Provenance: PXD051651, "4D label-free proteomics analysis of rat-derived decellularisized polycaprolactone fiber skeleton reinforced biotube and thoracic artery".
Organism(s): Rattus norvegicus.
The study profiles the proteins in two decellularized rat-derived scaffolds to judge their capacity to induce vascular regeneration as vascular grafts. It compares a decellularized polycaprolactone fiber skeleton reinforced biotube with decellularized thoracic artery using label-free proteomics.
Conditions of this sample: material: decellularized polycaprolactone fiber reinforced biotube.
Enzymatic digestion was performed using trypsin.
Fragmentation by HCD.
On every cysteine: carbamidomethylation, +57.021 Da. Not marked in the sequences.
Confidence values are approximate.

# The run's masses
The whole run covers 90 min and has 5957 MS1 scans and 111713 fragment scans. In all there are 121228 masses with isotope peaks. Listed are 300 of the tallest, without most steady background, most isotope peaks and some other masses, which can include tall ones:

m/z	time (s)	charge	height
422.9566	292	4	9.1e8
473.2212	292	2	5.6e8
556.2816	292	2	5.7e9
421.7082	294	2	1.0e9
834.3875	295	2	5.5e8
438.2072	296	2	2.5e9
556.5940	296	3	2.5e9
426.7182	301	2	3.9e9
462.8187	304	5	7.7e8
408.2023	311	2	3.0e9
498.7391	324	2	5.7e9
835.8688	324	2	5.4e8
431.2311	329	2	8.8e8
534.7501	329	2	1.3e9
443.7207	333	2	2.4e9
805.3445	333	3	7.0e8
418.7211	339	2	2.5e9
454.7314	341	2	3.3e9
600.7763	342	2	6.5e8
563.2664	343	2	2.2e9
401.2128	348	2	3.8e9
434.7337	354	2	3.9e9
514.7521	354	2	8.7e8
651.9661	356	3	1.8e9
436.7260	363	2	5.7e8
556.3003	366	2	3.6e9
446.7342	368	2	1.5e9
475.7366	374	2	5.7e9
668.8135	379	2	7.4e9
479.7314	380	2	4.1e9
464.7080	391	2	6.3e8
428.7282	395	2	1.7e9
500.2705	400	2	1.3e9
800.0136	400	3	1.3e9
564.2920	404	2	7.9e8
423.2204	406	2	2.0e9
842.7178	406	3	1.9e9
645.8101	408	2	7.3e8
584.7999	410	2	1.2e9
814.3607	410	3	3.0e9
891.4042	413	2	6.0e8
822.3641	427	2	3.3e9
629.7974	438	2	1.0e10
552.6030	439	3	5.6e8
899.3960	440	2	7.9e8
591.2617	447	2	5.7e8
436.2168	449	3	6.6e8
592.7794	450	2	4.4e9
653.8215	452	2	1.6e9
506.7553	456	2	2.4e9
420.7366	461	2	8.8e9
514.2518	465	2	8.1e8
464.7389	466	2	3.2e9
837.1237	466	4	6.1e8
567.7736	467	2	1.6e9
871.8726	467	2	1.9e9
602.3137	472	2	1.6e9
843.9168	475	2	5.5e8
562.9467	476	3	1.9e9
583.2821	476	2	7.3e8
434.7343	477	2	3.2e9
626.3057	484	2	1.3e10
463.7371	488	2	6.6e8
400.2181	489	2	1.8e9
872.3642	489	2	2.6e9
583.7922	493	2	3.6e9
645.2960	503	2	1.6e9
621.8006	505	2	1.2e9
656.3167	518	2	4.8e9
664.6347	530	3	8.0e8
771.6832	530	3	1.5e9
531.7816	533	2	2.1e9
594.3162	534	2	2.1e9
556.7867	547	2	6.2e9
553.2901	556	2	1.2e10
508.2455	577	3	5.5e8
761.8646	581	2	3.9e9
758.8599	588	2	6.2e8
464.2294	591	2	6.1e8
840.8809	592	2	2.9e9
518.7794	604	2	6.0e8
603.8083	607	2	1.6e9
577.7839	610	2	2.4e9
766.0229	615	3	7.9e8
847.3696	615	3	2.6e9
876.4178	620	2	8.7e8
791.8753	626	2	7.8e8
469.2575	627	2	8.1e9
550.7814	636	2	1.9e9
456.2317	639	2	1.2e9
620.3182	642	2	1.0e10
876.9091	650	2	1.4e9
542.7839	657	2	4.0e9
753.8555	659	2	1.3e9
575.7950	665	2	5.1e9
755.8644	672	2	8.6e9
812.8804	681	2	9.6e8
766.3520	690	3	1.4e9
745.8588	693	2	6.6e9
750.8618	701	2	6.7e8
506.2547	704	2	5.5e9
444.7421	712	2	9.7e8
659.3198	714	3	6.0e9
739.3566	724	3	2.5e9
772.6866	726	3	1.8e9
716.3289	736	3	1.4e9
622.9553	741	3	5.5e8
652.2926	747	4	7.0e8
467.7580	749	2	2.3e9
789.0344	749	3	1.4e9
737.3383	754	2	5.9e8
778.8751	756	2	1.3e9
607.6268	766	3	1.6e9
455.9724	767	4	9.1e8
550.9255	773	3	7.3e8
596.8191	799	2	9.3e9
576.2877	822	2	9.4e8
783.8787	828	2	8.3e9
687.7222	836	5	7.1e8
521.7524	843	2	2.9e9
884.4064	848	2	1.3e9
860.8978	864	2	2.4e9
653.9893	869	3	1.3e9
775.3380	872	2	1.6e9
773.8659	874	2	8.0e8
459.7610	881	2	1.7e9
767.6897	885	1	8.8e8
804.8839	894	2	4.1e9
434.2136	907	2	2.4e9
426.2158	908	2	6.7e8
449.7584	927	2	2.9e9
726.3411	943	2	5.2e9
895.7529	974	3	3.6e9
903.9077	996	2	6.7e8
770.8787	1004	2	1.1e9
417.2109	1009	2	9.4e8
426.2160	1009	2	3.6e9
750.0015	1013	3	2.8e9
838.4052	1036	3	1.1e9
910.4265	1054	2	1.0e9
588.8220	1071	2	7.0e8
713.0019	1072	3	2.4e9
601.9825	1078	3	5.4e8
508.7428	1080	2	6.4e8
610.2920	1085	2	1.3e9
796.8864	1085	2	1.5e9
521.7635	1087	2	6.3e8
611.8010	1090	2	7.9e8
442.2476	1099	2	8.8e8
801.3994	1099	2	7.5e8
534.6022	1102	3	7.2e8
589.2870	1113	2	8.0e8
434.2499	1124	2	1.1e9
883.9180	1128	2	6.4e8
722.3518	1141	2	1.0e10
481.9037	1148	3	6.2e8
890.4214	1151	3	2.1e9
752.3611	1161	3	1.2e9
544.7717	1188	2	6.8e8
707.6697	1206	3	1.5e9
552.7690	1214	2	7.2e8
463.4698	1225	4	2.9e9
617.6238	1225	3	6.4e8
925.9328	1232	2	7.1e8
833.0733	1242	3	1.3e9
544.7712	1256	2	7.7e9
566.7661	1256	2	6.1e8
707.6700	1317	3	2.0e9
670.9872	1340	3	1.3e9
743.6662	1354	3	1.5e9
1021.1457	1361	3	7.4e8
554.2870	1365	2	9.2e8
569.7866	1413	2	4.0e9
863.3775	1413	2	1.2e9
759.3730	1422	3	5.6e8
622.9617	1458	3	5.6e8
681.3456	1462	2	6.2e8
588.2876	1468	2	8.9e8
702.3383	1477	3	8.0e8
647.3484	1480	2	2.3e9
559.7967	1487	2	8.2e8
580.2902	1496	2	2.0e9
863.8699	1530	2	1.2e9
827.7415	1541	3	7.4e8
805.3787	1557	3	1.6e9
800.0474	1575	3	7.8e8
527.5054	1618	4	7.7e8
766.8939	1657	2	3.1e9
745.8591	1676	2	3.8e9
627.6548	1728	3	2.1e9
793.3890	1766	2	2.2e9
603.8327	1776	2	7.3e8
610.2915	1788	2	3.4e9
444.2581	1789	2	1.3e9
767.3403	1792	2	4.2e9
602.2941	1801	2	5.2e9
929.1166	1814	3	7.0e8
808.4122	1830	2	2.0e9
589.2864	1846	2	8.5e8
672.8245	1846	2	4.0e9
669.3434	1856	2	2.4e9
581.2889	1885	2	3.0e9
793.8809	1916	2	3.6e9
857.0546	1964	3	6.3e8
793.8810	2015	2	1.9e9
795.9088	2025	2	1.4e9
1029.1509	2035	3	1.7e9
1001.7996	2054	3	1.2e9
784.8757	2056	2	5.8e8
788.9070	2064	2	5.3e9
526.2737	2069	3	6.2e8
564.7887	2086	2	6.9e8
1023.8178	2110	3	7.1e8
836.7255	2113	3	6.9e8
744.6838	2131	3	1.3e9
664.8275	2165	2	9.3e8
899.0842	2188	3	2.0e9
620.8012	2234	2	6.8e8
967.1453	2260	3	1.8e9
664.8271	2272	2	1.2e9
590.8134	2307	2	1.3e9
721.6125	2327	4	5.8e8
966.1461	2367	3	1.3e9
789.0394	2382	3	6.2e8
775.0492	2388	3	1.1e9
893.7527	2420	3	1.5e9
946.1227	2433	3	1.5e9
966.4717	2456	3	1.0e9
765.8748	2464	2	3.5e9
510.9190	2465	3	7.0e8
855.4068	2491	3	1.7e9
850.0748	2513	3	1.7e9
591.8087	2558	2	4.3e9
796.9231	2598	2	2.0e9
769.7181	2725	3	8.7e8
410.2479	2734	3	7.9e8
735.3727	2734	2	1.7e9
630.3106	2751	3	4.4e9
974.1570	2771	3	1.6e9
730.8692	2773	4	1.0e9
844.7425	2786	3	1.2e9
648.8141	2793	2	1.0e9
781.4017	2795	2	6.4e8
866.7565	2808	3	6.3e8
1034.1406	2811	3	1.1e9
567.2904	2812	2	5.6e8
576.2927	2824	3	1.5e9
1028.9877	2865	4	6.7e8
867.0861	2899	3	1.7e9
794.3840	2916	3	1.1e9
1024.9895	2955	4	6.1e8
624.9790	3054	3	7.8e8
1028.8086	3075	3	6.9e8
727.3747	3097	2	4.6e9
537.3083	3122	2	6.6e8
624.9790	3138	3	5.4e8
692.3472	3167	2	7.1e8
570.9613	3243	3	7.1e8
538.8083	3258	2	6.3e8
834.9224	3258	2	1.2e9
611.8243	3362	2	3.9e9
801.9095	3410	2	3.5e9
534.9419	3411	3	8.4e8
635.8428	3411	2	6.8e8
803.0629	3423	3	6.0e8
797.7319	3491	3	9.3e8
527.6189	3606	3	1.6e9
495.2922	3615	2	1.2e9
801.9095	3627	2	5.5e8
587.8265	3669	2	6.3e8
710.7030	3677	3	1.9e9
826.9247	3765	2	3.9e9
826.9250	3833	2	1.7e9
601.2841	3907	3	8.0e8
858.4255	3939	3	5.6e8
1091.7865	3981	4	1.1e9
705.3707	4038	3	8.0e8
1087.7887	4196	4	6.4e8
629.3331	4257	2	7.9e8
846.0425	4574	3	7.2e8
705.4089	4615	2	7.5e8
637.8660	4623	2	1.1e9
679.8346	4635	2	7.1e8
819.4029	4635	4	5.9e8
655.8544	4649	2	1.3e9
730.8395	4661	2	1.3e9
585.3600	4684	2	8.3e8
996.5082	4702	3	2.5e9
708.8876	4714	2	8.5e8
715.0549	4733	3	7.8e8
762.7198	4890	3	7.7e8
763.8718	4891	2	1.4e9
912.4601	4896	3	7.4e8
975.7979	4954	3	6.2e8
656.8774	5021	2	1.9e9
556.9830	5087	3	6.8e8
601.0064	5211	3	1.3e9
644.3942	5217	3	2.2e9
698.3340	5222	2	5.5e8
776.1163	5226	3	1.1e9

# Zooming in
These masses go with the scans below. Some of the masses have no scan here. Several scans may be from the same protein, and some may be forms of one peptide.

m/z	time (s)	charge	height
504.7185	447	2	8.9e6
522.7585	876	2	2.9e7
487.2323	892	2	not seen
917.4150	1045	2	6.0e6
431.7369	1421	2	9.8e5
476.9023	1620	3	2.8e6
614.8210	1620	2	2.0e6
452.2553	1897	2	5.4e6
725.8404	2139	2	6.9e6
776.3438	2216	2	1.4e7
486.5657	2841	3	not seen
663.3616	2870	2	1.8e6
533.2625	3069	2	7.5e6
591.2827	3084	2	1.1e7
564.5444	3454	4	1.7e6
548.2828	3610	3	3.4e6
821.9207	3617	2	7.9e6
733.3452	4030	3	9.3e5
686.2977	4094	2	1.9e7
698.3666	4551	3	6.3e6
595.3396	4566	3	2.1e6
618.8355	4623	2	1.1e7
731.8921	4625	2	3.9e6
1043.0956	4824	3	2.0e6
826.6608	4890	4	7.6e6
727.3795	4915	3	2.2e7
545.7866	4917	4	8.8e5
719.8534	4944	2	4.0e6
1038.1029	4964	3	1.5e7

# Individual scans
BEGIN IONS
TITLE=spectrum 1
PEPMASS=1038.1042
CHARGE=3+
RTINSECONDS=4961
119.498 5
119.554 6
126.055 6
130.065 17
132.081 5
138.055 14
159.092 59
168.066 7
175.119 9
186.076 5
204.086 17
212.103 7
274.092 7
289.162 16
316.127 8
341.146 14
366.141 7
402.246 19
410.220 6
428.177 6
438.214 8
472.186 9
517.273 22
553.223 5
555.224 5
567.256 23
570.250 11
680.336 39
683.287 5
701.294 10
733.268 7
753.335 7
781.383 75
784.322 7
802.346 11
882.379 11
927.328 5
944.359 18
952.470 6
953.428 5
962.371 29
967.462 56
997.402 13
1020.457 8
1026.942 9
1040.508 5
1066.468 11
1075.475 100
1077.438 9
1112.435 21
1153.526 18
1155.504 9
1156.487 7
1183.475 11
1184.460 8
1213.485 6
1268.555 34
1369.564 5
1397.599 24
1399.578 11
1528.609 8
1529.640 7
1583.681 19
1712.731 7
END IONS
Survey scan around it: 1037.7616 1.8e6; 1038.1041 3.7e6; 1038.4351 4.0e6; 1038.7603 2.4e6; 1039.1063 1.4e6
Fragment ions: 175.12 (y1), 289.16 (y2), 402.25 (y3), 517.27 (y4), 680.34 (y5), 781.38 (y6), 967.46 (y7), 1153.53 (y9), 1268.56 (y10), 1397.60 (y11), 1583.68 (y12), 1712.73 (y13), 1026.94 (y16^2+), 1075.48 (y17^2+), 570.25 (b6), 701.29 (b7), 802.35 (b8), 962.37 (b9), 1156.49 (b11), 1213.49 (b12), 1399.58 (b13), 1528.61 (b14), 1066.47 (y17-H2O^2+), 212.10 (b3-H2O), 553.22 (b6-NH3), 683.29 (b7-H2O), 784.32 (b8-H2O), 944.36 (b9-H2O), 316.13 (internal-WE), 341.15 (internal-PNE), 428.18 (internal-SPNE), 438.21 (internal-PPGW), 472.19 (internal-PNEM), 567.26 (internal-PPGWE), 733.27 (internal-PNEMTC), 753.34 (internal-PPGWEW), 159.09 (imm. W)
What it could be:
  AASPNEMTCPPGWEWEDDAWTYDINR picked at isotope +1 | 99%

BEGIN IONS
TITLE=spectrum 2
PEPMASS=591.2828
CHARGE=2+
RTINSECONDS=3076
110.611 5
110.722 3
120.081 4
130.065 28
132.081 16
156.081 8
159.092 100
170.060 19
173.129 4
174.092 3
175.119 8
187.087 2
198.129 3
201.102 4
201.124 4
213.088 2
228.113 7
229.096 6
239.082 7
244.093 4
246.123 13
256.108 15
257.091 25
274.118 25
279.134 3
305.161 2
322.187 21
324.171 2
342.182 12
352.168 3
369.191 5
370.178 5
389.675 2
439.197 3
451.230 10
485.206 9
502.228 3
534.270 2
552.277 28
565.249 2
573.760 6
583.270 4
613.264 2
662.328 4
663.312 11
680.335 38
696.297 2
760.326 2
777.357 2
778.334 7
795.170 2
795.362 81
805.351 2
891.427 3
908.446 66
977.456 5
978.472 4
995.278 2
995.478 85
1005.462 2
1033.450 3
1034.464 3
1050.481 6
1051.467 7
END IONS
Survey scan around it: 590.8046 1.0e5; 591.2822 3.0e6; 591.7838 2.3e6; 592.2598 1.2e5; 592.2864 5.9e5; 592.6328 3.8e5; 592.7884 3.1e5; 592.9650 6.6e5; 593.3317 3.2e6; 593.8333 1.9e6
Fragment ions: 175.12 (y1), 322.19 (y2), 451.23 (y3), 552.28 (y4), 680.34 (y5), 795.36 (y6), 908.45 (y7), 995.48 (y8), 274.12 (b2), 502.23 (b4), 305.16 (y2-NH3), 534.27 (y4-H2O), 662.33 (y5-H2O), 663.31 (y5-NH3), 777.36 (y6-H2O), 778.33 (y6-NH3), 389.68 (y6-NH3^2+), 891.43 (y7-NH3), 256.11 (b2-H2O), 369.19 (b3-H2O), 613.26 (b5-NH3), 246.12 (a2), 173.13 (internal-SI-CO), 201.12 (internal-SI), 244.09 (internal-DQ), 120.08 (imm. F), 159.09 (imm. W)
What it could be:
  WSIDQTEFR | 99%

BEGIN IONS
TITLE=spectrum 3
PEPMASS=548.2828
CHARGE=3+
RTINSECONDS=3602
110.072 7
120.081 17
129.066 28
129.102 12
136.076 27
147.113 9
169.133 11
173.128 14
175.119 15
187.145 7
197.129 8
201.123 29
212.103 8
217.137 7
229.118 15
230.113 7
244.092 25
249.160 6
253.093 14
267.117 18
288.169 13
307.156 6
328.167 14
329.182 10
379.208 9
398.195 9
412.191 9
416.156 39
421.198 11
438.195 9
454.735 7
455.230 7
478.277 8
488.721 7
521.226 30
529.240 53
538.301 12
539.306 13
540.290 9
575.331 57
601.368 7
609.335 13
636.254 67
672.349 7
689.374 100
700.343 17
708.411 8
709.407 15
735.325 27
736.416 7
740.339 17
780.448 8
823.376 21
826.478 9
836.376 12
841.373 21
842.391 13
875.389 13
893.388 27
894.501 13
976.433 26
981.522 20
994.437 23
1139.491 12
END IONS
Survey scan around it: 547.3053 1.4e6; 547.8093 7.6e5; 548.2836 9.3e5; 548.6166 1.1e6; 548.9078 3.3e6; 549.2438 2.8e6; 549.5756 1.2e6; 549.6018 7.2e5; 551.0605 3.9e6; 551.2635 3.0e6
Fragment ions: 175.12 (y1), 379.21 (y3), 478.28 (y4), 575.33 (y5), 288.17 (y5^2+), 689.37 (y6), 253.09 (b2), 416.16 (b3), 529.24 (b4), 740.34 (b6), 421.20 (b7^2+), 672.35 (y6-NH3), 823.38 (b7-H2O), 412.19 (b7-H2O^2+), 329.18 (internal-NTI), 110.07 (imm. H), 120.08 (imm. F), 136.08 (imm. Y)
What it could be:
  DHYIPNTINPVFGR | 99%

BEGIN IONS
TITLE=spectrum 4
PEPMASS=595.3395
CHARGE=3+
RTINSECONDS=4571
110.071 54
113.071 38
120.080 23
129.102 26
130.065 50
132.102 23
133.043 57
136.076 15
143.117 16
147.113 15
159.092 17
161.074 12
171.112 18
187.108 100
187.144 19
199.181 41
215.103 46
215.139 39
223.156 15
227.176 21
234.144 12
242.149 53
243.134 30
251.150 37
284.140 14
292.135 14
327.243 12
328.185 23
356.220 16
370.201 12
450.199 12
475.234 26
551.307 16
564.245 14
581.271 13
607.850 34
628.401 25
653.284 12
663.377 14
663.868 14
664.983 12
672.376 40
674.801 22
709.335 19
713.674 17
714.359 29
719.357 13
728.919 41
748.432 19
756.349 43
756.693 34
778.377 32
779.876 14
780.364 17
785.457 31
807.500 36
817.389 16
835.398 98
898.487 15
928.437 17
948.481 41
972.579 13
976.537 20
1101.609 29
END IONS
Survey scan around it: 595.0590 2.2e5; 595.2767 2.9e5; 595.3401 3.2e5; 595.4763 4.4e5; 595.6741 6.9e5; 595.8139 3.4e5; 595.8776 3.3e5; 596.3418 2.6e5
Fragment ions: 147.11 (y1), 234.14 (y2), 628.40 (y6), 972.58 (y9), 1101.61 (y10), 551.31 (y10^2+), 607.85 (y11^2+), 672.38 (y12^2+), 728.92 (y13^2+), 785.46 (y14^2+), 215.10 (b2), 328.19 (b3), 129.10 (y1-H2O), 663.38 (y12-H2O^2+), 663.87 (y12-NH3^2+), 187.11 (a2), 356.22 (internal-IIE)
What it could be:
  DVIIEIEDTKPLLASK | 99%

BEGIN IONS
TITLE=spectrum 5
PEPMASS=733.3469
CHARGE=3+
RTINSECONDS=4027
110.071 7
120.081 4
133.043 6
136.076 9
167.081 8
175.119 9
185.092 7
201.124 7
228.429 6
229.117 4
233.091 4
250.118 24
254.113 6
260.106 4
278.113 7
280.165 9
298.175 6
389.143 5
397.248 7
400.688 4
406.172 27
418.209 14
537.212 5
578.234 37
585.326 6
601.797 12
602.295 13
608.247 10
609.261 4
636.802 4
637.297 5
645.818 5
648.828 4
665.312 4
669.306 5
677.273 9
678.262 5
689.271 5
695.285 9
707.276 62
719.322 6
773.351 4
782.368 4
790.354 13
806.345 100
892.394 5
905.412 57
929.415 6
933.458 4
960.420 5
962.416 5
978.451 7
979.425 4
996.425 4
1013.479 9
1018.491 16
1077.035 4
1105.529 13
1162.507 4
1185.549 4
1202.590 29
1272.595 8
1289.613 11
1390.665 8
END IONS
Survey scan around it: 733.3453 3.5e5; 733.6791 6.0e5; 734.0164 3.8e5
Fragment ions: 175.12 (y1), 418.21 (y4), 578.23 (y5), 707.28 (y6), 806.35 (y7), 905.41 (y8), 1018.49 (y9), 1105.53 (y10), 1202.59 (y11), 601.80 (y11^2+), 1289.61 (y12), 1390.67 (y13), 278.11 (b2), 406.17 (b3), 537.21 (b4), 608.25 (b5), 695.29 (b6), 689.27 (y6-H2O), 1185.55 (y11-NH3), 1272.60 (y12-NH3), 636.80 (y12-NH3^2+), 260.11 (b2-H2O), 389.14 (b3-NH3), 677.27 (b6-H2O), 790.35 (b7-H2O), 892.39 (b8-NH3), 979.43 (b9-NH3), 1162.51 (b11-H2O), 250.12 (a2), 167.08 (internal-SP-H2O), 185.09 (internal-SP), 201.12 (internal-SI), 229.12 (internal-VE), 280.17 (internal-PSL-H2O), 298.18 (internal-PSL), 133.04 (imm. C(cam)), 136.08 (imm. Y), 602.30 (y11^2+ 13C)
What it could be:
  NYQMASITSPSLVVECGGER | 99%

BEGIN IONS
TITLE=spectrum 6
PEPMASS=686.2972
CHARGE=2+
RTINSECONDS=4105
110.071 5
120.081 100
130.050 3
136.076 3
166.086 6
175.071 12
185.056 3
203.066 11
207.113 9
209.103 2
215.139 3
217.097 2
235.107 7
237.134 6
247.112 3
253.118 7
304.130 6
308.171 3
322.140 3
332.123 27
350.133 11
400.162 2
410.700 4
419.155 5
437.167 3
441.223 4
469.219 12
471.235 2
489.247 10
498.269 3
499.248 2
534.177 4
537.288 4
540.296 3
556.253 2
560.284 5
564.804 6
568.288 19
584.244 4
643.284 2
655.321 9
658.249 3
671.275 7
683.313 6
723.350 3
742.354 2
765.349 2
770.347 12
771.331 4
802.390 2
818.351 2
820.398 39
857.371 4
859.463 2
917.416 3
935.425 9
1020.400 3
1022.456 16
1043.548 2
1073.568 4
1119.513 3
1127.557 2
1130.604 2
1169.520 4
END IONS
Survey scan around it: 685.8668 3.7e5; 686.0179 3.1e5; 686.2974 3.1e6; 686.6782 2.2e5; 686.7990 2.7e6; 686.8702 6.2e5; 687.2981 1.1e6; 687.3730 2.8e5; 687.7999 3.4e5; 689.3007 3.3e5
Fragment ions: 166.09 (y1), 253.12 (y2), 489.25 (y4), 560.28 (y5), 723.35 (y6), 820.40 (y7), 410.70 (y7^2+), 935.43 (y8), 1022.46 (y9), 1169.52 (y10), 203.07 (b2), 350.13 (b3), 437.17 (b4), 1020.40 (b9), 235.11 (y2-H2O), 471.24 (y4-H2O), 802.39 (y7-H2O), 917.42 (y8-H2O), 185.06 (b2-H2O), 332.12 (b3-H2O), 419.16 (b4-H2O), 534.18 (b5-H2O), 175.07 (a2), 322.14 (a3), 209.10 (internal-AH), 237.13 (internal-HV), 308.17 (internal-AHV), 469.22 (internal-PYAH), 568.29 (internal-PYAHV), 655.32 (internal-PYAHVS), 110.07 (imm. H), 120.08 (imm. F), 136.08 (imm. Y)
What it could be:
  DSFSDPYAHVSF | 99%

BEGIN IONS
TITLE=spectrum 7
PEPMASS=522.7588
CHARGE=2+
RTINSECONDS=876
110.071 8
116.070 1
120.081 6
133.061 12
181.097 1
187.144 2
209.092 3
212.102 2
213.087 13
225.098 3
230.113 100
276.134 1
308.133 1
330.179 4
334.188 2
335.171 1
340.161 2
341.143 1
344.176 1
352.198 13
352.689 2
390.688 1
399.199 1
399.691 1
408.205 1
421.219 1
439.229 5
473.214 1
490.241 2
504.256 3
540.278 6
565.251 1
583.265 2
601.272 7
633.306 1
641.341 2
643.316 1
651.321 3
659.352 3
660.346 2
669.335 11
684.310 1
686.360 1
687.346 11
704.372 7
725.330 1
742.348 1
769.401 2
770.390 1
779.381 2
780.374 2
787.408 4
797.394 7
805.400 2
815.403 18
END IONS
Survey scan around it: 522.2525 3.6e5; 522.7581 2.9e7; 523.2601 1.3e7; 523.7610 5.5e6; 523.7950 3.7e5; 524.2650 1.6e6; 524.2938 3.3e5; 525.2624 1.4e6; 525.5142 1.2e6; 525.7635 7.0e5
Fragment ions: 133.06 (y1), 230.11 (y2), 352.20 (b3), 439.23 (b4), 540.28 (b5), 687.35 (b6), 344.18 (b6^2+), 815.40 (b7), 408.21 (b7^2+), 212.10 (y2-H2O), 213.09 (y2-NH3), 340.16 (y3-H2O), 341.14 (y3-NH3), 334.19 (b3-H2O), 421.22 (b4-H2O), 669.34 (b6-H2O), 335.17 (b6-H2O^2+), 797.39 (b7-H2O), 399.20 (b7-H2O^2+), 399.69 (b7-NH3^2+), 187.14 (a2), 659.35 (a6), 787.41 (a7), 225.10 (internal-HS), 276.13 (internal-FQ), 473.21 (internal-HSTF), 110.07 (imm. H), 120.08 (imm. F)
What it could be:
  TLHSTFQPN | 99%

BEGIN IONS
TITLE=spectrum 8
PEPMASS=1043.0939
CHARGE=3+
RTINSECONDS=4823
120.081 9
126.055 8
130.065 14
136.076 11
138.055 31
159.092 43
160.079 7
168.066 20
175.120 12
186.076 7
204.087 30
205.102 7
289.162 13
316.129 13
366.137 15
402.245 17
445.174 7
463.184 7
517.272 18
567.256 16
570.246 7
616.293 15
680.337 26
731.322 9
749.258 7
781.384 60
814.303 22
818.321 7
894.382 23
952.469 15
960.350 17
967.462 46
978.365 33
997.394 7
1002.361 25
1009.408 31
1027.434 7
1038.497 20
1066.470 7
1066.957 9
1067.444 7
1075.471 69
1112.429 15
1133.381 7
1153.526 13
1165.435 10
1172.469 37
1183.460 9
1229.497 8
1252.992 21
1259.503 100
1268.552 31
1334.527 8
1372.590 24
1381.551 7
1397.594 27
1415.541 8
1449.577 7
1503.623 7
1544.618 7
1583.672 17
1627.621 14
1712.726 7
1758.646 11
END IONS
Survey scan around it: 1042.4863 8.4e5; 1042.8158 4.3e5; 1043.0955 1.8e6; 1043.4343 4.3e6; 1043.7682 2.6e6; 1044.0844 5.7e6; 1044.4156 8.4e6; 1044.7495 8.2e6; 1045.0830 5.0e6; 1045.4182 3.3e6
Fragment ions: 175.12 (y1), 289.16 (y2), 402.25 (y3), 517.27 (y4), 680.34 (y5), 781.38 (y6), 967.46 (y7), 1038.50 (y8), 1153.53 (y9), 1268.55 (y10), 1397.59 (y11), 1583.67 (y12), 1712.73 (y13), 1075.47 (y17^2+), 1449.58 (y23^2+), 570.25 (b6), 978.37 (b9), 1172.47 (b11), 1229.50 (b12), 1544.62 (b14), 1066.47 (y17-H2O^2+), 1066.96 (y17-NH3^2+), 960.35 (b9-H2O), 316.13 (internal-WE), 445.17 (internal-EWE), 567.26 (internal-PPGWE), 749.26 (internal-PNEM[Oxidation]TC), 136.08 (imm. Y), 159.09 (imm. W)
What it could be:
  AASPNEM[Oxidation]TCPPGWEWEDDAWTYDINR | 99%

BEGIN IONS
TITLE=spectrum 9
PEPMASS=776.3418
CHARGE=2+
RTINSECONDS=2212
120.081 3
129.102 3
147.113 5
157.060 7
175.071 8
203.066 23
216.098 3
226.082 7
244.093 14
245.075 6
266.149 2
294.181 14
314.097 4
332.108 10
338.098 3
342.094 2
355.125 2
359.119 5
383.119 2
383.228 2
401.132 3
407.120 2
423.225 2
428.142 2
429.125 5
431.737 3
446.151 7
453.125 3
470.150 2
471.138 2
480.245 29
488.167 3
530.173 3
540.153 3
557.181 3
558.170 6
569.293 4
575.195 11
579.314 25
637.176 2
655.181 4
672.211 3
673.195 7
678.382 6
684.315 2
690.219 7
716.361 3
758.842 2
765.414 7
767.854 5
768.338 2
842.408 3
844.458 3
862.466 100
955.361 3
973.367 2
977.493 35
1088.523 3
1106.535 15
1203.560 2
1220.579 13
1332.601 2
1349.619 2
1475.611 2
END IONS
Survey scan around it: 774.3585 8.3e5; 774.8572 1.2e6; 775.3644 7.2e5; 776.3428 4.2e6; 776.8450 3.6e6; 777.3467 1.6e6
Fragment ions: 147.11 (y1), 294.18 (y2), 423.23 (y3), 480.25 (y4), 579.31 (y5), 678.38 (y6), 765.41 (y7), 862.47 (y8), 431.74 (y8^2+), 977.49 (y9), 1106.54 (y10), 1220.58 (y11), 1349.62 (y12), 203.07 (b2), 332.11 (b3), 446.15 (b4), 575.20 (b5), 690.22 (b6), 973.37 (b9), 129.10 (y1-H2O), 844.46 (y8-H2O), 1088.52 (y10-H2O), 1203.56 (y11-NH3), 1332.60 (y12-NH3), 314.10 (b3-H2O), 428.14 (b4-H2O), 429.13 (b4-NH3), 557.18 (b5-H2O), 558.17 (b5-NH3), 672.21 (b6-H2O), 673.20 (b6-NH3), 955.36 (b9-H2O), 175.07 (a2), 216.10 (internal-EN-CO), 226.08 (internal-EN-H2O), 244.09 (internal-EN), 245.08 (internal-DE), 359.12 (internal-DEN), 383.23 (internal-PSVV), 569.29 (internal-PSVVGE), 120.08 (imm. F)
What it could be:
  SDENEDPSVVGEFK | 99%

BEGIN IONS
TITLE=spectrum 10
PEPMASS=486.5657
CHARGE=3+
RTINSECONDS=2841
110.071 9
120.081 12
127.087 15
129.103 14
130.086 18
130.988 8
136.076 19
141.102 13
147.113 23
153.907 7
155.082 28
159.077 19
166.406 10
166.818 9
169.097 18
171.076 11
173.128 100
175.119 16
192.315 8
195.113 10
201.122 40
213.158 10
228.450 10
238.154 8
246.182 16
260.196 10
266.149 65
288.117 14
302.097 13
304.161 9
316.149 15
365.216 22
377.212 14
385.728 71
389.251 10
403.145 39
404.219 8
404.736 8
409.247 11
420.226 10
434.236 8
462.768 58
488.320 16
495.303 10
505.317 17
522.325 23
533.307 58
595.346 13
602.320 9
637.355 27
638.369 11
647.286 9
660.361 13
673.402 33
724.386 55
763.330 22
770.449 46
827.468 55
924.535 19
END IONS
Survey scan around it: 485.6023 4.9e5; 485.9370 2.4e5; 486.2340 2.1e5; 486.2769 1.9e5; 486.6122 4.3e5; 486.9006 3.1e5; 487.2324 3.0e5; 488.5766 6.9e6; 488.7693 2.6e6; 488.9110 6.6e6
Fragment ions: 147.11 (y1), 246.18 (y2), 409.25 (y3), 522.33 (y4), 637.36 (y5), 724.39 (y6), 201.12 (b2), 129.10 (y1-H2O), 130.09 (y1-NH3), 173.13 (a2), 288.12 (internal-TGE), 302.10 (internal-GED), 316.15 (internal-SDI), 403.15 (internal-TGED), 136.08 (imm. Y)
What it could be:
  SITGEDMSDIYVK | 99%

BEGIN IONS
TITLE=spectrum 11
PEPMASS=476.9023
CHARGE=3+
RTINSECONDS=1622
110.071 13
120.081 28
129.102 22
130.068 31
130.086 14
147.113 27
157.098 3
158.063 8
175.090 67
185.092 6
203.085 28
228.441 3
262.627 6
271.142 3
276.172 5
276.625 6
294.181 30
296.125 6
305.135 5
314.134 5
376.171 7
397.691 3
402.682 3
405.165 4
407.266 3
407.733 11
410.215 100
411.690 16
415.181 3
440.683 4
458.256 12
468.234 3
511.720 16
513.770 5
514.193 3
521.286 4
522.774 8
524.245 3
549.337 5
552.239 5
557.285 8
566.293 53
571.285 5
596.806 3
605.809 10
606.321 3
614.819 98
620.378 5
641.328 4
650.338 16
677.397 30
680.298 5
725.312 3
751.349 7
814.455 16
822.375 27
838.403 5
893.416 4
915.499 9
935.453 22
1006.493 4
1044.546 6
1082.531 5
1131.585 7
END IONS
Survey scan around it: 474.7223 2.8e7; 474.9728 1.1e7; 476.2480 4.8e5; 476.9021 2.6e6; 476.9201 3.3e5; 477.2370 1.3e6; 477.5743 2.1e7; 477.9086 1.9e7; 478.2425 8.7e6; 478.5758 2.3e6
Fragment ions: none made
What it could be: unassigned

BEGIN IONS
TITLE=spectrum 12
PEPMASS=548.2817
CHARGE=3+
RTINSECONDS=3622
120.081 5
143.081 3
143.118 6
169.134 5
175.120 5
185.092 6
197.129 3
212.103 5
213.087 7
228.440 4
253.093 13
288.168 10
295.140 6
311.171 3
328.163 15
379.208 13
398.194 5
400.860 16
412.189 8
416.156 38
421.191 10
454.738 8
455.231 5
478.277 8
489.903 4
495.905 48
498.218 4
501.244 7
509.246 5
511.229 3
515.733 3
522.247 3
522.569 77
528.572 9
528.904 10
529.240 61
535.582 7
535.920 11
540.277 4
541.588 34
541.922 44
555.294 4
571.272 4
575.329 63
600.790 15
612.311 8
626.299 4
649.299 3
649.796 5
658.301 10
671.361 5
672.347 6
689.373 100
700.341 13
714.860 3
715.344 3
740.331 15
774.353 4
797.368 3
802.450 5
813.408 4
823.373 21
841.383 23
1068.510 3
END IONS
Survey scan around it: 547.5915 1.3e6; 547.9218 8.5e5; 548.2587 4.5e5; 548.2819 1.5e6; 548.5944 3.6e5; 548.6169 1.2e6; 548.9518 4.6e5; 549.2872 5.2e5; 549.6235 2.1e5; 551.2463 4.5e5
Same precursor as scan 3 and at about the same time. The peaks in common include scan 3's b6, b7^2+, y1, y3, y4, y5, y5^2+ and y6.
Fragment ions: 175.12 (y1), 379.21 (y3), 478.28 (y4), 575.33 (y5), 288.17 (y5^2+), 689.37 (y6), 802.45 (y7), 253.09 (b2), 416.16 (b3), 529.24 (b4), 740.33 (b6), 841.38 (b7), 421.19 (b7^2+), 1068.51 (b9), 672.35 (y6-NH3), 511.23 (b4-H2O), 823.37 (b7-H2O), 412.19 (b7-H2O^2+), 501.24 (a4), 169.13 (internal-PV-CO), 197.13 (internal-PV), 212.10 (internal-PN), 311.17 (internal-NPV), 540.28 (internal-PNTIN), 120.08 (imm. F)
What it could be:
  DHYIPNTINPVFGR | 99%

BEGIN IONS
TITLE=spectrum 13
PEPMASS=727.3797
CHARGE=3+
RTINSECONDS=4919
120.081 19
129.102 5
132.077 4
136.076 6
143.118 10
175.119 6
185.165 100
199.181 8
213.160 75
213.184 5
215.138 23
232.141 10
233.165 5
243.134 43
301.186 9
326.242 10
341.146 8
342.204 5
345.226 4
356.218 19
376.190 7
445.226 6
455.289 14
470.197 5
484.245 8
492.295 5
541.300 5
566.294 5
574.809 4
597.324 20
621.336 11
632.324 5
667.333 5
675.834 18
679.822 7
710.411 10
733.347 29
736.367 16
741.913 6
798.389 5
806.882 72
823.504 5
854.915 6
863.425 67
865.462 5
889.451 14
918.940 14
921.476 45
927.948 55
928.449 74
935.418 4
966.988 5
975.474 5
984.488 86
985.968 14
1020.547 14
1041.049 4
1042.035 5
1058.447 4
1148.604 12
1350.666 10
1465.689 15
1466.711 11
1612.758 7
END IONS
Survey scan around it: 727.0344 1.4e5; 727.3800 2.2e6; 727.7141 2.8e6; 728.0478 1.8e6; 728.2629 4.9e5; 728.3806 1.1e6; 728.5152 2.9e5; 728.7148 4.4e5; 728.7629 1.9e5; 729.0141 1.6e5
Fragment ions: 175.12 (y1), 232.14 (y2), 345.23 (y3), 492.30 (y4), 621.34 (y5), 736.37 (y6), 921.48 (y8), 1020.55 (y9), 1148.60 (y10), 574.81 (y10^2+), 632.32 (y11^2+), 1350.67 (y12), 675.83 (y12^2+), 1465.69 (y13), 733.35 (y13^2+), 1612.76 (y14), 806.88 (y14^2+), 863.43 (y15^2+), 927.95 (y16^2+), 984.49 (y17^2+), 213.16 (b2), 326.24 (b3), 455.29 (b4), 566.29 (y10-NH3^2+), 667.33 (y12-NH3^2+), 854.92 (y15-NH3^2+), 918.94 (y16-H2O^2+), 975.47 (y17-H2O^2+), 185.17 (a2), 215.14 (internal-IE-CO), 243.13 (internal-IE), 356.22 (internal-IIE), 376.19 (internal-LFD), 120.08 (imm. F), 928.45 (y16^2+ 13C)
What it could be:
  VIIELFDSDQVGKDEFLGR | 99%

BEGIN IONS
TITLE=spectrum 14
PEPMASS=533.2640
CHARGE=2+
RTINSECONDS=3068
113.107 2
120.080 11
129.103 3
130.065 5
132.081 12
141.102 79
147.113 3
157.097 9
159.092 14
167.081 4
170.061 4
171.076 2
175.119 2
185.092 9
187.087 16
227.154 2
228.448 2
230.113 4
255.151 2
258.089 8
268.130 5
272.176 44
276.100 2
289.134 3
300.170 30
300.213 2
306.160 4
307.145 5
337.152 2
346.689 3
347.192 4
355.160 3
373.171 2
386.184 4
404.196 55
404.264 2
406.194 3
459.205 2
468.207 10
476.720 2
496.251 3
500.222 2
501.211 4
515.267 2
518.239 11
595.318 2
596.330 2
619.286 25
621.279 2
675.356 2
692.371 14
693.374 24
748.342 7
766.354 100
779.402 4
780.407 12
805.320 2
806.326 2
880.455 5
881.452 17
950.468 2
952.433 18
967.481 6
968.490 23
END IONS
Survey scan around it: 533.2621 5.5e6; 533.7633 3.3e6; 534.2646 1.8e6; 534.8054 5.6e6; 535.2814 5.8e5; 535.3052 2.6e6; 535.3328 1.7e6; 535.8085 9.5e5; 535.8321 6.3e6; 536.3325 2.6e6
Fragment ions: 147.11 (y1), 307.15 (y2), 404.20 (y3), 518.24 (y4), 619.29 (y5), 766.35 (y6), 952.43 (y7), 476.72 (y7^2+), 300.17 (b2), 129.10 (y1-H2O), 289.13 (y2-H2O), 386.18 (y3-H2O), 501.21 (y4-NH3), 748.34 (y6-H2O), 468.21 (y7-NH3^2+), 272.18 (a2), 258.09 (internal-PC), 120.08 (imm. F), 159.09 (imm. W)
What it could be:
  LWFTNPCK | 99%

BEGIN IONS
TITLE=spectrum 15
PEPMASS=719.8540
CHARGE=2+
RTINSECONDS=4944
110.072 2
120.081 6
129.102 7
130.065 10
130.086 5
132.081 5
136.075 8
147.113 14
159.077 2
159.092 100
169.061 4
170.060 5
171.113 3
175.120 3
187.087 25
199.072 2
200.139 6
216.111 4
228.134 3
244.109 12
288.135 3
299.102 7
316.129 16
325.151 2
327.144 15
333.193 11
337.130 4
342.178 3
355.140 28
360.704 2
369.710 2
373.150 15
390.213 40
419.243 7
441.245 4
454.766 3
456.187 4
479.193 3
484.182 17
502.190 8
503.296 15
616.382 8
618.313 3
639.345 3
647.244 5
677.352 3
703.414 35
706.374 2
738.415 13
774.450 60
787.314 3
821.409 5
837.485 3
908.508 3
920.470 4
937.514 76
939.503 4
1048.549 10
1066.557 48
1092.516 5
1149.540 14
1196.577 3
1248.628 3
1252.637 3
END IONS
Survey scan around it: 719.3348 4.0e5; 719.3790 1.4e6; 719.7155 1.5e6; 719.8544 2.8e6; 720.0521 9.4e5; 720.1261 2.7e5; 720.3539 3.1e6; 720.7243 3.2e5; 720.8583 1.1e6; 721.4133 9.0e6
Fragment ions: 147.11 (y1), 333.19 (y2), 390.21 (y3), 503.30 (y4), 616.38 (y5), 703.41 (y6), 774.45 (y7), 937.51 (y8), 1066.56 (y9), 1252.64 (y10), 373.15 (b3), 502.19 (b4), 129.10 (y1-H2O), 130.09 (y1-NH3), 1048.55 (y9-H2O), 618.31 (y10-NH3^2+), 169.06 (b2-H2O), 355.14 (b3-H2O), 484.18 (b4-H2O), 647.24 (b5-H2O), 159.08 (a2), 171.11 (internal-IG), 216.11 (internal-GW-CO), 244.11 (internal-GW), 288.14 (internal-WE-CO), 316.13 (internal-WE), 479.19 (internal-WEY), 136.08 (imm. Y), 159.09 (imm. W)
What it could be:
  EGWEYASLIGWK | 99%
Likely also present: QNVVPTVVAVGGDVDMDVLTK, 3+, precursor 719.38. Ions: 342.18 (b3), 441.25 (b4), 639.35 (b6), 738.42 (b7), 821.41 (y7), 837.49 (b8), 920.47 (y8), 1092.52 (y10), 1149.54 (y11)

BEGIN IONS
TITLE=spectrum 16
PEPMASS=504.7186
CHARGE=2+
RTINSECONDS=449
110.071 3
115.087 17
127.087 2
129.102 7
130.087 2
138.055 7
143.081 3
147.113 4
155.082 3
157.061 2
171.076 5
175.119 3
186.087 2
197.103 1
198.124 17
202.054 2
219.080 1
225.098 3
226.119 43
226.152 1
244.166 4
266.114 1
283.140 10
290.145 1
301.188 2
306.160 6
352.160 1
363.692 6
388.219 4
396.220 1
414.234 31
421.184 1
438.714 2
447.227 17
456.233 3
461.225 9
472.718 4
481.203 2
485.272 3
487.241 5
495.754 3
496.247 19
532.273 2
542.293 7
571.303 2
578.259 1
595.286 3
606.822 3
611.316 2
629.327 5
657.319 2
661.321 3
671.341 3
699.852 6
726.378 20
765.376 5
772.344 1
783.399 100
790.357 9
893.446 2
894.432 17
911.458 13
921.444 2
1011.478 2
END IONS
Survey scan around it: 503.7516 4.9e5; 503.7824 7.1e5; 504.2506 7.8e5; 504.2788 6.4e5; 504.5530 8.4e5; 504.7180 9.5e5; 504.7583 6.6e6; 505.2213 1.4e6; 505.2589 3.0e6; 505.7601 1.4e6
Fragment ions: 175.12 (y1), 290.15 (y2), 532.27 (y4), 661.32 (y5), 790.36 (y6), 219.08 (b2), 772.34 (y6-H2O), 155.08 (b2-CH4SO), 472.72 (precursor-CH4SO^2+)
What it could be:
  AM[Oxidation]EELEDR | 90%

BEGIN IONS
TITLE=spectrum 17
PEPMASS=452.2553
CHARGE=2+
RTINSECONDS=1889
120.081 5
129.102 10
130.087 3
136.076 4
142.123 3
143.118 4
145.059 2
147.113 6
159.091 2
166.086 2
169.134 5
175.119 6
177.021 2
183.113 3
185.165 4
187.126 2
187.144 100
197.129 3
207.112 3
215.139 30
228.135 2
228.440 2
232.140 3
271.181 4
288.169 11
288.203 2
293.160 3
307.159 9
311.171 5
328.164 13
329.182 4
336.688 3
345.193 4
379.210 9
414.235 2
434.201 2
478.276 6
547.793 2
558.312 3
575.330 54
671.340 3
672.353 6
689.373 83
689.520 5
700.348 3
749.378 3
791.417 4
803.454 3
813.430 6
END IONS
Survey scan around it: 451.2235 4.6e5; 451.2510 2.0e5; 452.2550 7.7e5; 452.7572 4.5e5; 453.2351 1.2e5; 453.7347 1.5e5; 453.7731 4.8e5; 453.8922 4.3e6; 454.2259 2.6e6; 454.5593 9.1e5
Against scan 12, the neutral mass is about 739.33 Da lighter. Shared peaks include scan 12's y1, y3, y4, y5, y5^2+ and y6. Moved by the same mass: that scan's b9 to 329.18 (b3 here).
Fragment ions: 175.12 (y1), 232.14 (y2), 379.21 (y3), 478.28 (y4), 575.33 (y5), 288.17 (y5^2+), 689.37 (y6), 345.19 (y6^2+), 215.14 (b2), 329.18 (b3), 672.35 (y6-NH3), 197.13 (b2-H2O), 311.17 (b3-H2O), 187.14 (a2), 228.14 (internal-IN), 120.08 (imm. F)
What it could be:
  TINPVFGR | 99%

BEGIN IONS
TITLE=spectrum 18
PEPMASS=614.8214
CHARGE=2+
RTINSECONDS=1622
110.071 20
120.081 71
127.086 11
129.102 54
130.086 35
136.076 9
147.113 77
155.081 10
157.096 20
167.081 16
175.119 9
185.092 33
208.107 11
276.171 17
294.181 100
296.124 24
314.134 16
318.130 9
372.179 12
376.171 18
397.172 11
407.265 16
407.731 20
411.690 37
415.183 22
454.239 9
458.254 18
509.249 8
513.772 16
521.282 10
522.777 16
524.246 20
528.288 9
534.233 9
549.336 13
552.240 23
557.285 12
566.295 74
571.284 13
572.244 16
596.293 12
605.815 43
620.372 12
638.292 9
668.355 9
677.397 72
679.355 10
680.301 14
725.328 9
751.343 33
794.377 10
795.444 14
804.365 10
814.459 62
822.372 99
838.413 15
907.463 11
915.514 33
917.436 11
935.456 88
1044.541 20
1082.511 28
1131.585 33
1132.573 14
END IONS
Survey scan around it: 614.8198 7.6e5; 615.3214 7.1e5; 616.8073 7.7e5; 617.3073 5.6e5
Fragment ions: 147.11 (y1), 294.18 (y2), 407.27 (y3), 549.34 (y5), 620.37 (y6), 677.40 (y7), 814.46 (y8), 407.73 (y8^2+), 458.25 (y9^2+), 1044.54 (y10), 522.78 (y10^2+), 1131.59 (y11), 566.30 (y11^2+), 185.09 (b2), 314.13 (b3), 415.18 (b4), 552.24 (b5), 680.30 (b7), 751.34 (b8), 376.17 (b8^2+), 822.37 (b9), 411.69 (b9^2+), 935.46 (b10), 129.10 (y1-H2O), 130.09 (y1-NH3), 276.17 (y2-H2O), 513.77 (y10-H2O^2+), 557.29 (y11-H2O^2+), 167.08 (b2-H2O), 296.12 (b3-H2O), 397.17 (b4-H2O), 534.23 (b5-H2O), 804.37 (b9-H2O), 157.10 (a2), 524.25 (a5), 794.38 (a9), 907.46 (a10), 605.82 (precursor-H2O^2+), 318.13 (internal-SET), 110.07 (imm. H), 120.08 (imm. F)
What it could be:
  PSETHGAAAIFK | 99%

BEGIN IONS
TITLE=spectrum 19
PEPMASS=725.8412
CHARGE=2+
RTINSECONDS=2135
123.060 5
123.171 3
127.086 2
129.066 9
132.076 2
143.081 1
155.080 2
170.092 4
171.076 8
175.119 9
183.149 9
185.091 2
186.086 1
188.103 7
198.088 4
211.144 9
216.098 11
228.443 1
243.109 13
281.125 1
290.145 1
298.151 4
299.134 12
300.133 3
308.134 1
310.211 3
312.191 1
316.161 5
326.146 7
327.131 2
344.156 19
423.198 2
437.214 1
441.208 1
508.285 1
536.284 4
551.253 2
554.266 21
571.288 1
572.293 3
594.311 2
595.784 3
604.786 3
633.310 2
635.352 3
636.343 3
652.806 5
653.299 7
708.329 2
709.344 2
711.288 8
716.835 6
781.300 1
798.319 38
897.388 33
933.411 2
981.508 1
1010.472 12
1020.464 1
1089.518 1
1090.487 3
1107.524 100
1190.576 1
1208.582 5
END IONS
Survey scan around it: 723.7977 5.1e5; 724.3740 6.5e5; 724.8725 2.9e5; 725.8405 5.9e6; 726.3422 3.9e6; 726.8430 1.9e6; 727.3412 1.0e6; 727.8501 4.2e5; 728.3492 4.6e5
Fragment ions: 175.12 (y1), 290.15 (y2), 437.21 (y3), 551.25 (y4), 711.29 (y5), 798.32 (y6), 897.39 (y7), 1010.47 (y8), 1107.52 (y9), 554.27 (y9^2+), 1208.58 (y10), 604.79 (y10^2+), 129.07 (b2), 243.11 (b3), 344.16 (b4), 441.21 (b5), 781.30 (y6-NH3), 1089.52 (y9-H2O), 595.78 (y10-H2O^2+), 652.81 (y11-H2O^2+), 653.30 (y11-NH3^2+), 326.15 (b4-H2O), 327.13 (b4-NH3), 423.20 (b5-H2O), 536.28 (b6-H2O), 635.35 (b7-H2O), 316.16 (a4), 716.84 (precursor-H2O^2+), 183.15 (internal-PI-CO), 186.09 (internal-AN), 188.10 (internal-NT-CO), 198.09 (internal-NT-H2O), 211.14 (internal-PI), 216.10 (internal-NT), 310.21 (internal-PIV), 312.19 (internal-TPI)
What it could be:
  GANTPIVSCNFDR | 99%

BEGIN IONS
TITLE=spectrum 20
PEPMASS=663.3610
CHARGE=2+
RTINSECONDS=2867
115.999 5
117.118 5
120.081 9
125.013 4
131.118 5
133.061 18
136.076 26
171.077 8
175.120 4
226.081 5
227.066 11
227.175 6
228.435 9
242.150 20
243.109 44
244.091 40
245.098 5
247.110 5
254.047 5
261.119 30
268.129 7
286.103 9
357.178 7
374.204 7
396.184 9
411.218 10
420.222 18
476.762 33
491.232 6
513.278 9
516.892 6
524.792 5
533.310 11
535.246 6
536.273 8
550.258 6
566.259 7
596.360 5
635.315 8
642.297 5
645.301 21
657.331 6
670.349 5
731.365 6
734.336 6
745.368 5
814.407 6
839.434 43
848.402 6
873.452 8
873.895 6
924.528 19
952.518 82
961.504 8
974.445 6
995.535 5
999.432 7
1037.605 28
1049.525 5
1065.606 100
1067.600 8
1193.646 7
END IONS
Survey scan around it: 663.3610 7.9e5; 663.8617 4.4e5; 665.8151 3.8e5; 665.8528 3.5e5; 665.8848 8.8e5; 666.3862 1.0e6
Fragment ions: 133.06 (y1), 261.12 (y2), 374.20 (y3), 244.09 (b2), 357.18 (b3), 513.28 (b4), 839.43 (b7), 420.22 (b7^2+), 952.52 (b8), 476.76 (b8^2+), 1065.61 (b9), 533.31 (b9^2+), 1193.65 (b10), 243.11 (y2-H2O), 226.08 (b2-H2O), 227.07 (b2-NH3), 411.22 (b7-H2O^2+), 524.79 (b9-NH3^2+), 924.53 (a8), 1037.61 (a9), 227.18 (internal-LL), 242.15 (internal-QL), 245.10 (b2 13C)
What it could be:
  DQLRPTQLLQN | 99%

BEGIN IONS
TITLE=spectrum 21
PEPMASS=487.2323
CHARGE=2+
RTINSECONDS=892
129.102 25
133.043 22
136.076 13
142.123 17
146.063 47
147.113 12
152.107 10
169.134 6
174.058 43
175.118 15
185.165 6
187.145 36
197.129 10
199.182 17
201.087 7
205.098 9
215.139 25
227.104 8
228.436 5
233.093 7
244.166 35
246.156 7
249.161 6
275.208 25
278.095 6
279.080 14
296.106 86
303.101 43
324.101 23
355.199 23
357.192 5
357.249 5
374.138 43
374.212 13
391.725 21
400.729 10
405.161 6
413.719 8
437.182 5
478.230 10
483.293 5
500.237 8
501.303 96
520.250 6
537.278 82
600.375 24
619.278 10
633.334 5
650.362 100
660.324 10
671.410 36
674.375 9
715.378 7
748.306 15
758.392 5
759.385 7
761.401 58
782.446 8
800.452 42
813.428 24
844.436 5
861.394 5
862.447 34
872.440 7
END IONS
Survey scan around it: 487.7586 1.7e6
Fragment ions: 175.12 (y1), 246.16 (y2), 374.21 (y3), 537.28 (y4), 650.36 (y5), 813.43 (y6), 324.10 (b2), 437.18 (b3), 357.19 (y3-NH3), 520.25 (y4-NH3), 633.33 (y5-NH3), 133.04 (a1), 296.11 (a2), 478.23 (precursor-H2O^2+), 136.08 (imm. Y)
What it could be:
  CYLYQAR | 50%
  CYIYQAR | 50%
Mass alone cannot separate the I and L versions.

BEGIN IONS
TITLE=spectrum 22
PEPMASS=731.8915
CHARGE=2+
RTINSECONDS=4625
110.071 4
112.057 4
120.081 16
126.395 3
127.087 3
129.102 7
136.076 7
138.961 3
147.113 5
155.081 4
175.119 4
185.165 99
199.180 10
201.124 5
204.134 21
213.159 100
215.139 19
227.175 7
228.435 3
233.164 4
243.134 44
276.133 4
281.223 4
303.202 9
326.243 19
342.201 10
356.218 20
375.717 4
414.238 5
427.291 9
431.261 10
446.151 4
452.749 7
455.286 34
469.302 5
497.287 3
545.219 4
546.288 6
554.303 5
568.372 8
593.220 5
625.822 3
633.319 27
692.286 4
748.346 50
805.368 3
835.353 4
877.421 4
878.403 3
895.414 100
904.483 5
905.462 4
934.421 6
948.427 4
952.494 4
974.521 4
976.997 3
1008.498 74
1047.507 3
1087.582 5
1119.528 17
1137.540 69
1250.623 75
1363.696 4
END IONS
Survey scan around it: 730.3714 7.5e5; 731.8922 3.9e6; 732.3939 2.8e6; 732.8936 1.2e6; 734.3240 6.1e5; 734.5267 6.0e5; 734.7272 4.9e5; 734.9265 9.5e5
Relative to scan 13, the neutral mass is about 717.35 Da lighter. The peaks in common include that scan's b2, b3 and b4. Shifted by that mass: scan 13's y8 to 204.13 (y2 here), y9 to 303.20 (y3 here), y10 to 431.26 (y4 here), y12 to 633.32 (y6 here), y13 to 748.35 (y7 here).
Fragment ions: 147.11 (y1), 204.13 (y2), 303.20 (y3), 431.26 (y4), 546.29 (y5), 633.32 (y6), 748.35 (y7), 895.41 (y8), 1008.50 (y9), 1137.54 (y10), 1250.62 (y11), 625.82 (y11^2+), 1363.70 (y12), 213.16 (b2), 326.24 (b3), 455.29 (b4), 568.37 (b5), 129.10 (y1-H2O), 414.24 (y4-NH3), 1119.53 (y10-H2O), 185.17 (a2), 427.29 (a4), 199.18 (internal-II-CO), 215.14 (internal-IE-CO), 227.18 (internal-II), 243.13 (internal-IE), 356.22 (internal-IIE), 446.15 (internal-DSDQ), 469.30 (internal-IIEL), 120.08 (imm. F)
What it could be:
  VIIELFDSDQVGK | 99%

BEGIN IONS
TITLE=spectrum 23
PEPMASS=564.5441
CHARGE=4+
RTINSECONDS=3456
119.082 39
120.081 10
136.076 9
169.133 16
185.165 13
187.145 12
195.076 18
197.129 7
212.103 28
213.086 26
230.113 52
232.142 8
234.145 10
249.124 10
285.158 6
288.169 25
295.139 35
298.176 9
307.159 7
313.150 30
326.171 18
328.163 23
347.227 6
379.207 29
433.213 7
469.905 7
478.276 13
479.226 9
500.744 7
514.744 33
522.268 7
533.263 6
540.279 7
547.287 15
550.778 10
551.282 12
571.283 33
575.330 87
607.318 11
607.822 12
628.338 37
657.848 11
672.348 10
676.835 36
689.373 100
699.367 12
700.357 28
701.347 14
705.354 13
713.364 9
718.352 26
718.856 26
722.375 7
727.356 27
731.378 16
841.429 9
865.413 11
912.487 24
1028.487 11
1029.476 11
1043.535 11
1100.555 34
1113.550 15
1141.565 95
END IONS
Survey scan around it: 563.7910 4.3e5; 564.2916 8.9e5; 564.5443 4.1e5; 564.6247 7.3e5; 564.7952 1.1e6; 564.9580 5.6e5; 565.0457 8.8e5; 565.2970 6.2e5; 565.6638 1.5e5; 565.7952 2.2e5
Against scan 3, the neutral mass is about 612.32 Da heavier. The peaks in common include scan 3's y3, y4, y5, y5^2+ and y6. Shifted by that mass, divided by the ion's charge: that scan's b2 to 865.41 (b7 here), b3 to 1028.49 (b8 here), b4 to 1141.57 (b9 here), b7^2+ to 727.36 (b12^2+ here).
Fragment ions: 232.14 (y2), 379.21 (y3), 478.28 (y4), 575.33 (y5), 288.17 (y5^2+), 689.37 (y6), 865.41 (b7), 433.21 (b7^2+), 1028.49 (b8), 514.74 (b8^2+), 1141.57 (b9), 571.28 (b9^2+), 676.84 (b11^2+), 727.36 (b12^2+), 672.35 (y6-NH3), 718.35 (b12-H2O^2+), 185.17 (a2), 169.13 (internal-PV-CO), 197.13 (internal-PV), 212.10 (internal-PN), 295.14 (internal-PNT-H2O), 313.15 (internal-PNT), 540.28 (internal-PNTIN), 120.08 (imm. F), 136.08 (imm. Y), 718.86 (b12-H2O^2+ 13C)
What it could be:
  VIEDRDHYIPNTINPVFGR | 99%
Likely also present: TQFTIGMGNLGSHLSK, 3+, precursor 564.29. Ions: 230.11 (b2), 234.15 (y2), 347.23 (y3), 628.34 (y6), 912.49 (y9), 1043.54 (y10), 1100.56 (y11)

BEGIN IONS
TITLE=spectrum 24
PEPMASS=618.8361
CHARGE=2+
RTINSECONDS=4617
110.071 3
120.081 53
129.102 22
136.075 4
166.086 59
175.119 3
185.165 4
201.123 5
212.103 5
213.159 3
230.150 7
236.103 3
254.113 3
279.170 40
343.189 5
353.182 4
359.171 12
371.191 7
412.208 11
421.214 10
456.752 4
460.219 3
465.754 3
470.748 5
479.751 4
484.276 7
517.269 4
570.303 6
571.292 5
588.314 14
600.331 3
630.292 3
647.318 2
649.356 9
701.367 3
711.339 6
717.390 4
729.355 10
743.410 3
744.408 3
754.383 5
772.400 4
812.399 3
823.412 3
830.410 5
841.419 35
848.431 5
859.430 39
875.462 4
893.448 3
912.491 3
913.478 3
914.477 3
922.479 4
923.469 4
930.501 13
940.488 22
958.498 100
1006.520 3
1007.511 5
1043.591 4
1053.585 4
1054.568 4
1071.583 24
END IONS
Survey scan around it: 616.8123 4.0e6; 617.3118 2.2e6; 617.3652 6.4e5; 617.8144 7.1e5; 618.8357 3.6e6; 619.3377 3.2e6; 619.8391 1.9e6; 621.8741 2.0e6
Fragment ions: 166.09 (y1), 279.17 (y2), 649.36 (y6), 1007.51 (y9), 230.15 (b2), 588.31 (b5), 343.19 (b6^2+), 772.40 (b7), 859.43 (b8), 958.50 (b9), 479.75 (b9^2+), 1071.58 (b10), 893.45 (y8-NH3), 570.30 (b5-H2O), 571.29 (b5-NH3), 754.38 (b7-H2O), 841.42 (b8-H2O), 421.21 (b8-H2O^2+), 940.49 (b9-H2O), 470.75 (b9-H2O^2+), 744.41 (a7), 930.50 (a9), 1043.59 (a10), 185.17 (internal-VL-CO), 212.10 (internal-PN), 213.16 (internal-VL), 359.17 (internal-PNF), 371.19 (internal-PSSV), 460.22 (internal-TPNF), 484.28 (internal-PSSVL), 630.29 (internal-PNFPSS), 120.08 (imm. F)
What it could be:
  KTPNFPSSVLF | 99%

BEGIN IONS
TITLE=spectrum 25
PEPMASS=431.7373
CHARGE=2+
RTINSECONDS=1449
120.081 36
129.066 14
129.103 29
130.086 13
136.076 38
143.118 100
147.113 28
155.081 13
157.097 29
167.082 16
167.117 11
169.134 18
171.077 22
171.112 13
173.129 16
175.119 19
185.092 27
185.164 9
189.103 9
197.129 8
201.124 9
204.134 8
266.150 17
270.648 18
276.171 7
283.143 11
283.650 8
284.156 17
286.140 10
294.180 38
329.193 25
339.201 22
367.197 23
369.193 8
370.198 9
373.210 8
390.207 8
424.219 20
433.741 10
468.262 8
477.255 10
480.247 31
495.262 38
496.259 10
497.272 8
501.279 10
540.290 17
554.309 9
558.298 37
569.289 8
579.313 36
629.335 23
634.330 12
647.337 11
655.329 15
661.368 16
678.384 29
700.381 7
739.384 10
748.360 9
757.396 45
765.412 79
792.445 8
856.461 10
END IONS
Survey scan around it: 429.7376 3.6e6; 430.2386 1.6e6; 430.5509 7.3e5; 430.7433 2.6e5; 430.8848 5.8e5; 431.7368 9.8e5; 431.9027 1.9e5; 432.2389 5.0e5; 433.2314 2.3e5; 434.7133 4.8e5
Against scan 9, the neutral mass is about 689.21 Da lighter. The peaks in common include that scan's y1, y2, y4, y5, y6 and y7. Moved by the same mass: that scan's b9 to 284.16 (b3 here).
Fragment ions: 147.11 (y1), 294.18 (y2), 480.25 (y4), 579.31 (y5), 678.38 (y6), 765.41 (y7), 185.09 (b2), 284.16 (b3), 569.29 (b6), 129.10 (y1-H2O), 130.09 (y1-NH3), 276.17 (y2-H2O), 661.37 (y6-NH3), 167.08 (b2-H2O), 266.15 (b3-H2O), 157.10 (a2), 286.14 (internal-VGE), 120.08 (imm. F)
What it could be:
  PSVVGEFK | 99%

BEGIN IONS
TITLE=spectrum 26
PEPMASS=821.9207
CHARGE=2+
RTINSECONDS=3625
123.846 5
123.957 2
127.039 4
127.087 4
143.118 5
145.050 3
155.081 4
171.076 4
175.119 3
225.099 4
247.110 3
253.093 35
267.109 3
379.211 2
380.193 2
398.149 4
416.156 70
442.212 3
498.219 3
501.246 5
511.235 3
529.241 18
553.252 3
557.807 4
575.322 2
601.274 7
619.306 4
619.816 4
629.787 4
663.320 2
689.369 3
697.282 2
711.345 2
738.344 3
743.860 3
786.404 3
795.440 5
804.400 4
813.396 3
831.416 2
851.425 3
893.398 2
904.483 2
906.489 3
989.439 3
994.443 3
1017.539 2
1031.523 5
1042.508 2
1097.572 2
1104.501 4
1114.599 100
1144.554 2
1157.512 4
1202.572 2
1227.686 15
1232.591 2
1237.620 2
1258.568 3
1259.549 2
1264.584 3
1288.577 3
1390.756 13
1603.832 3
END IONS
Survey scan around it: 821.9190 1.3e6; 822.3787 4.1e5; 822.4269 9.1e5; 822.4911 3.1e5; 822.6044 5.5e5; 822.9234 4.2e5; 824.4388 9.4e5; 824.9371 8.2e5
Same neutral mass as scan 3, at another charge and at about the same time. Recurring here: scan 3's b2, b3, b4, y1, y3, y5 and y6.
Fragment ions: 175.12 (y1), 379.21 (y3), 575.32 (y5), 689.37 (y6), 1017.54 (y9), 1114.60 (y10), 557.81 (y10^2+), 1227.69 (y11), 1390.76 (y12), 253.09 (b2), 416.16 (b3), 529.24 (b4), 1097.57 (y10-NH3), 398.15 (b3-H2O), 511.24 (b4-H2O), 225.10 (a2), 501.25 (a4), 813.40 (precursor-NH3^2+)
What it could be:
  DHYIPNTINPVFGR | 99%

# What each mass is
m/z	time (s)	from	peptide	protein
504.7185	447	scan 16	AM[Oxidation]EELEDR	Myof
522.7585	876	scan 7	TLHSTFQPN	Myof
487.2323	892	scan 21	CYLYQAR (I or L uncertain)	Myof
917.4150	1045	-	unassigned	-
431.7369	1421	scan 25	PSVVGEFK	Myof
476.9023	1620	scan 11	unassigned	-
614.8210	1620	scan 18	PSETHGAAAIFK	Myof
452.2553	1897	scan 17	TINPVFGR	Myof
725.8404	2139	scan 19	GANTPIVSCNFDR	Myof
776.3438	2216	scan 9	SDENEDPSVVGEFK	Myof
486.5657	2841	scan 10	SITGEDMSDIYVK	Myof
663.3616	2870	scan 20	DQLRPTQLLQN	Myof
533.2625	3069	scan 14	LWFTNPCK	Myof
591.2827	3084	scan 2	WSIDQTEFR	Myof
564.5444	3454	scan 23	VIEDRDHYIPNTINPVFGR	Myof
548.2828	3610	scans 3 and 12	DHYIPNTINPVFGR	Myof
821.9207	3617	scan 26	DHYIPNTINPVFGR	Myof
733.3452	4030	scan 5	NYQMASITSPSLVVECGGER	Myof
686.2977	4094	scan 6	DSFSDPYAHVSF	Myof
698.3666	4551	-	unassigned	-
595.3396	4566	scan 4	DVIIEIEDTKPLLASK	Myof
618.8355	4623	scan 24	KTPNFPSSVLF	Myof
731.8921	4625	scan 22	VIIELFDSDQVGK	Myof
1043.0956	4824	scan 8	AASPNEM[Oxidation]TCPPGWEWEDDAWTYDINR	Myof
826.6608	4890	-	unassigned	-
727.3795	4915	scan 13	VIIELFDSDQVGKDEFLGR	Myof
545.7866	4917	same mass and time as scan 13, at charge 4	VIIELFDSDQVGKDEFLGR	Myof
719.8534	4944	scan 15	EGWEYASLIGWK	Myof
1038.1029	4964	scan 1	AASPNEMTCPPGWEWEDDAWTYDINR picked at isotope +1	Myof

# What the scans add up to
- Scans 1, 2, 3, 4, 5, 6, 7, 8, 9, 10, 12, 13, 14, 15, 16, 17, 18, 19, 20, 21, 22, 23, 24, 25 and 26: 22 peptides of Myoferlin (Myof, A0ABK0LPZ8). These scans cover residues 961-986, 1041-1060, 1082-1093, 1123-1135, 1143-1149, 1157-1168, 1211-1229, 1318-1337, 1348-1358, 1427-1442, 1527-1540, 1605-1623, 1688-1698, 1765-1773, 1825-1837, 1889-1897 and 2026-2033 of its 2080 residues.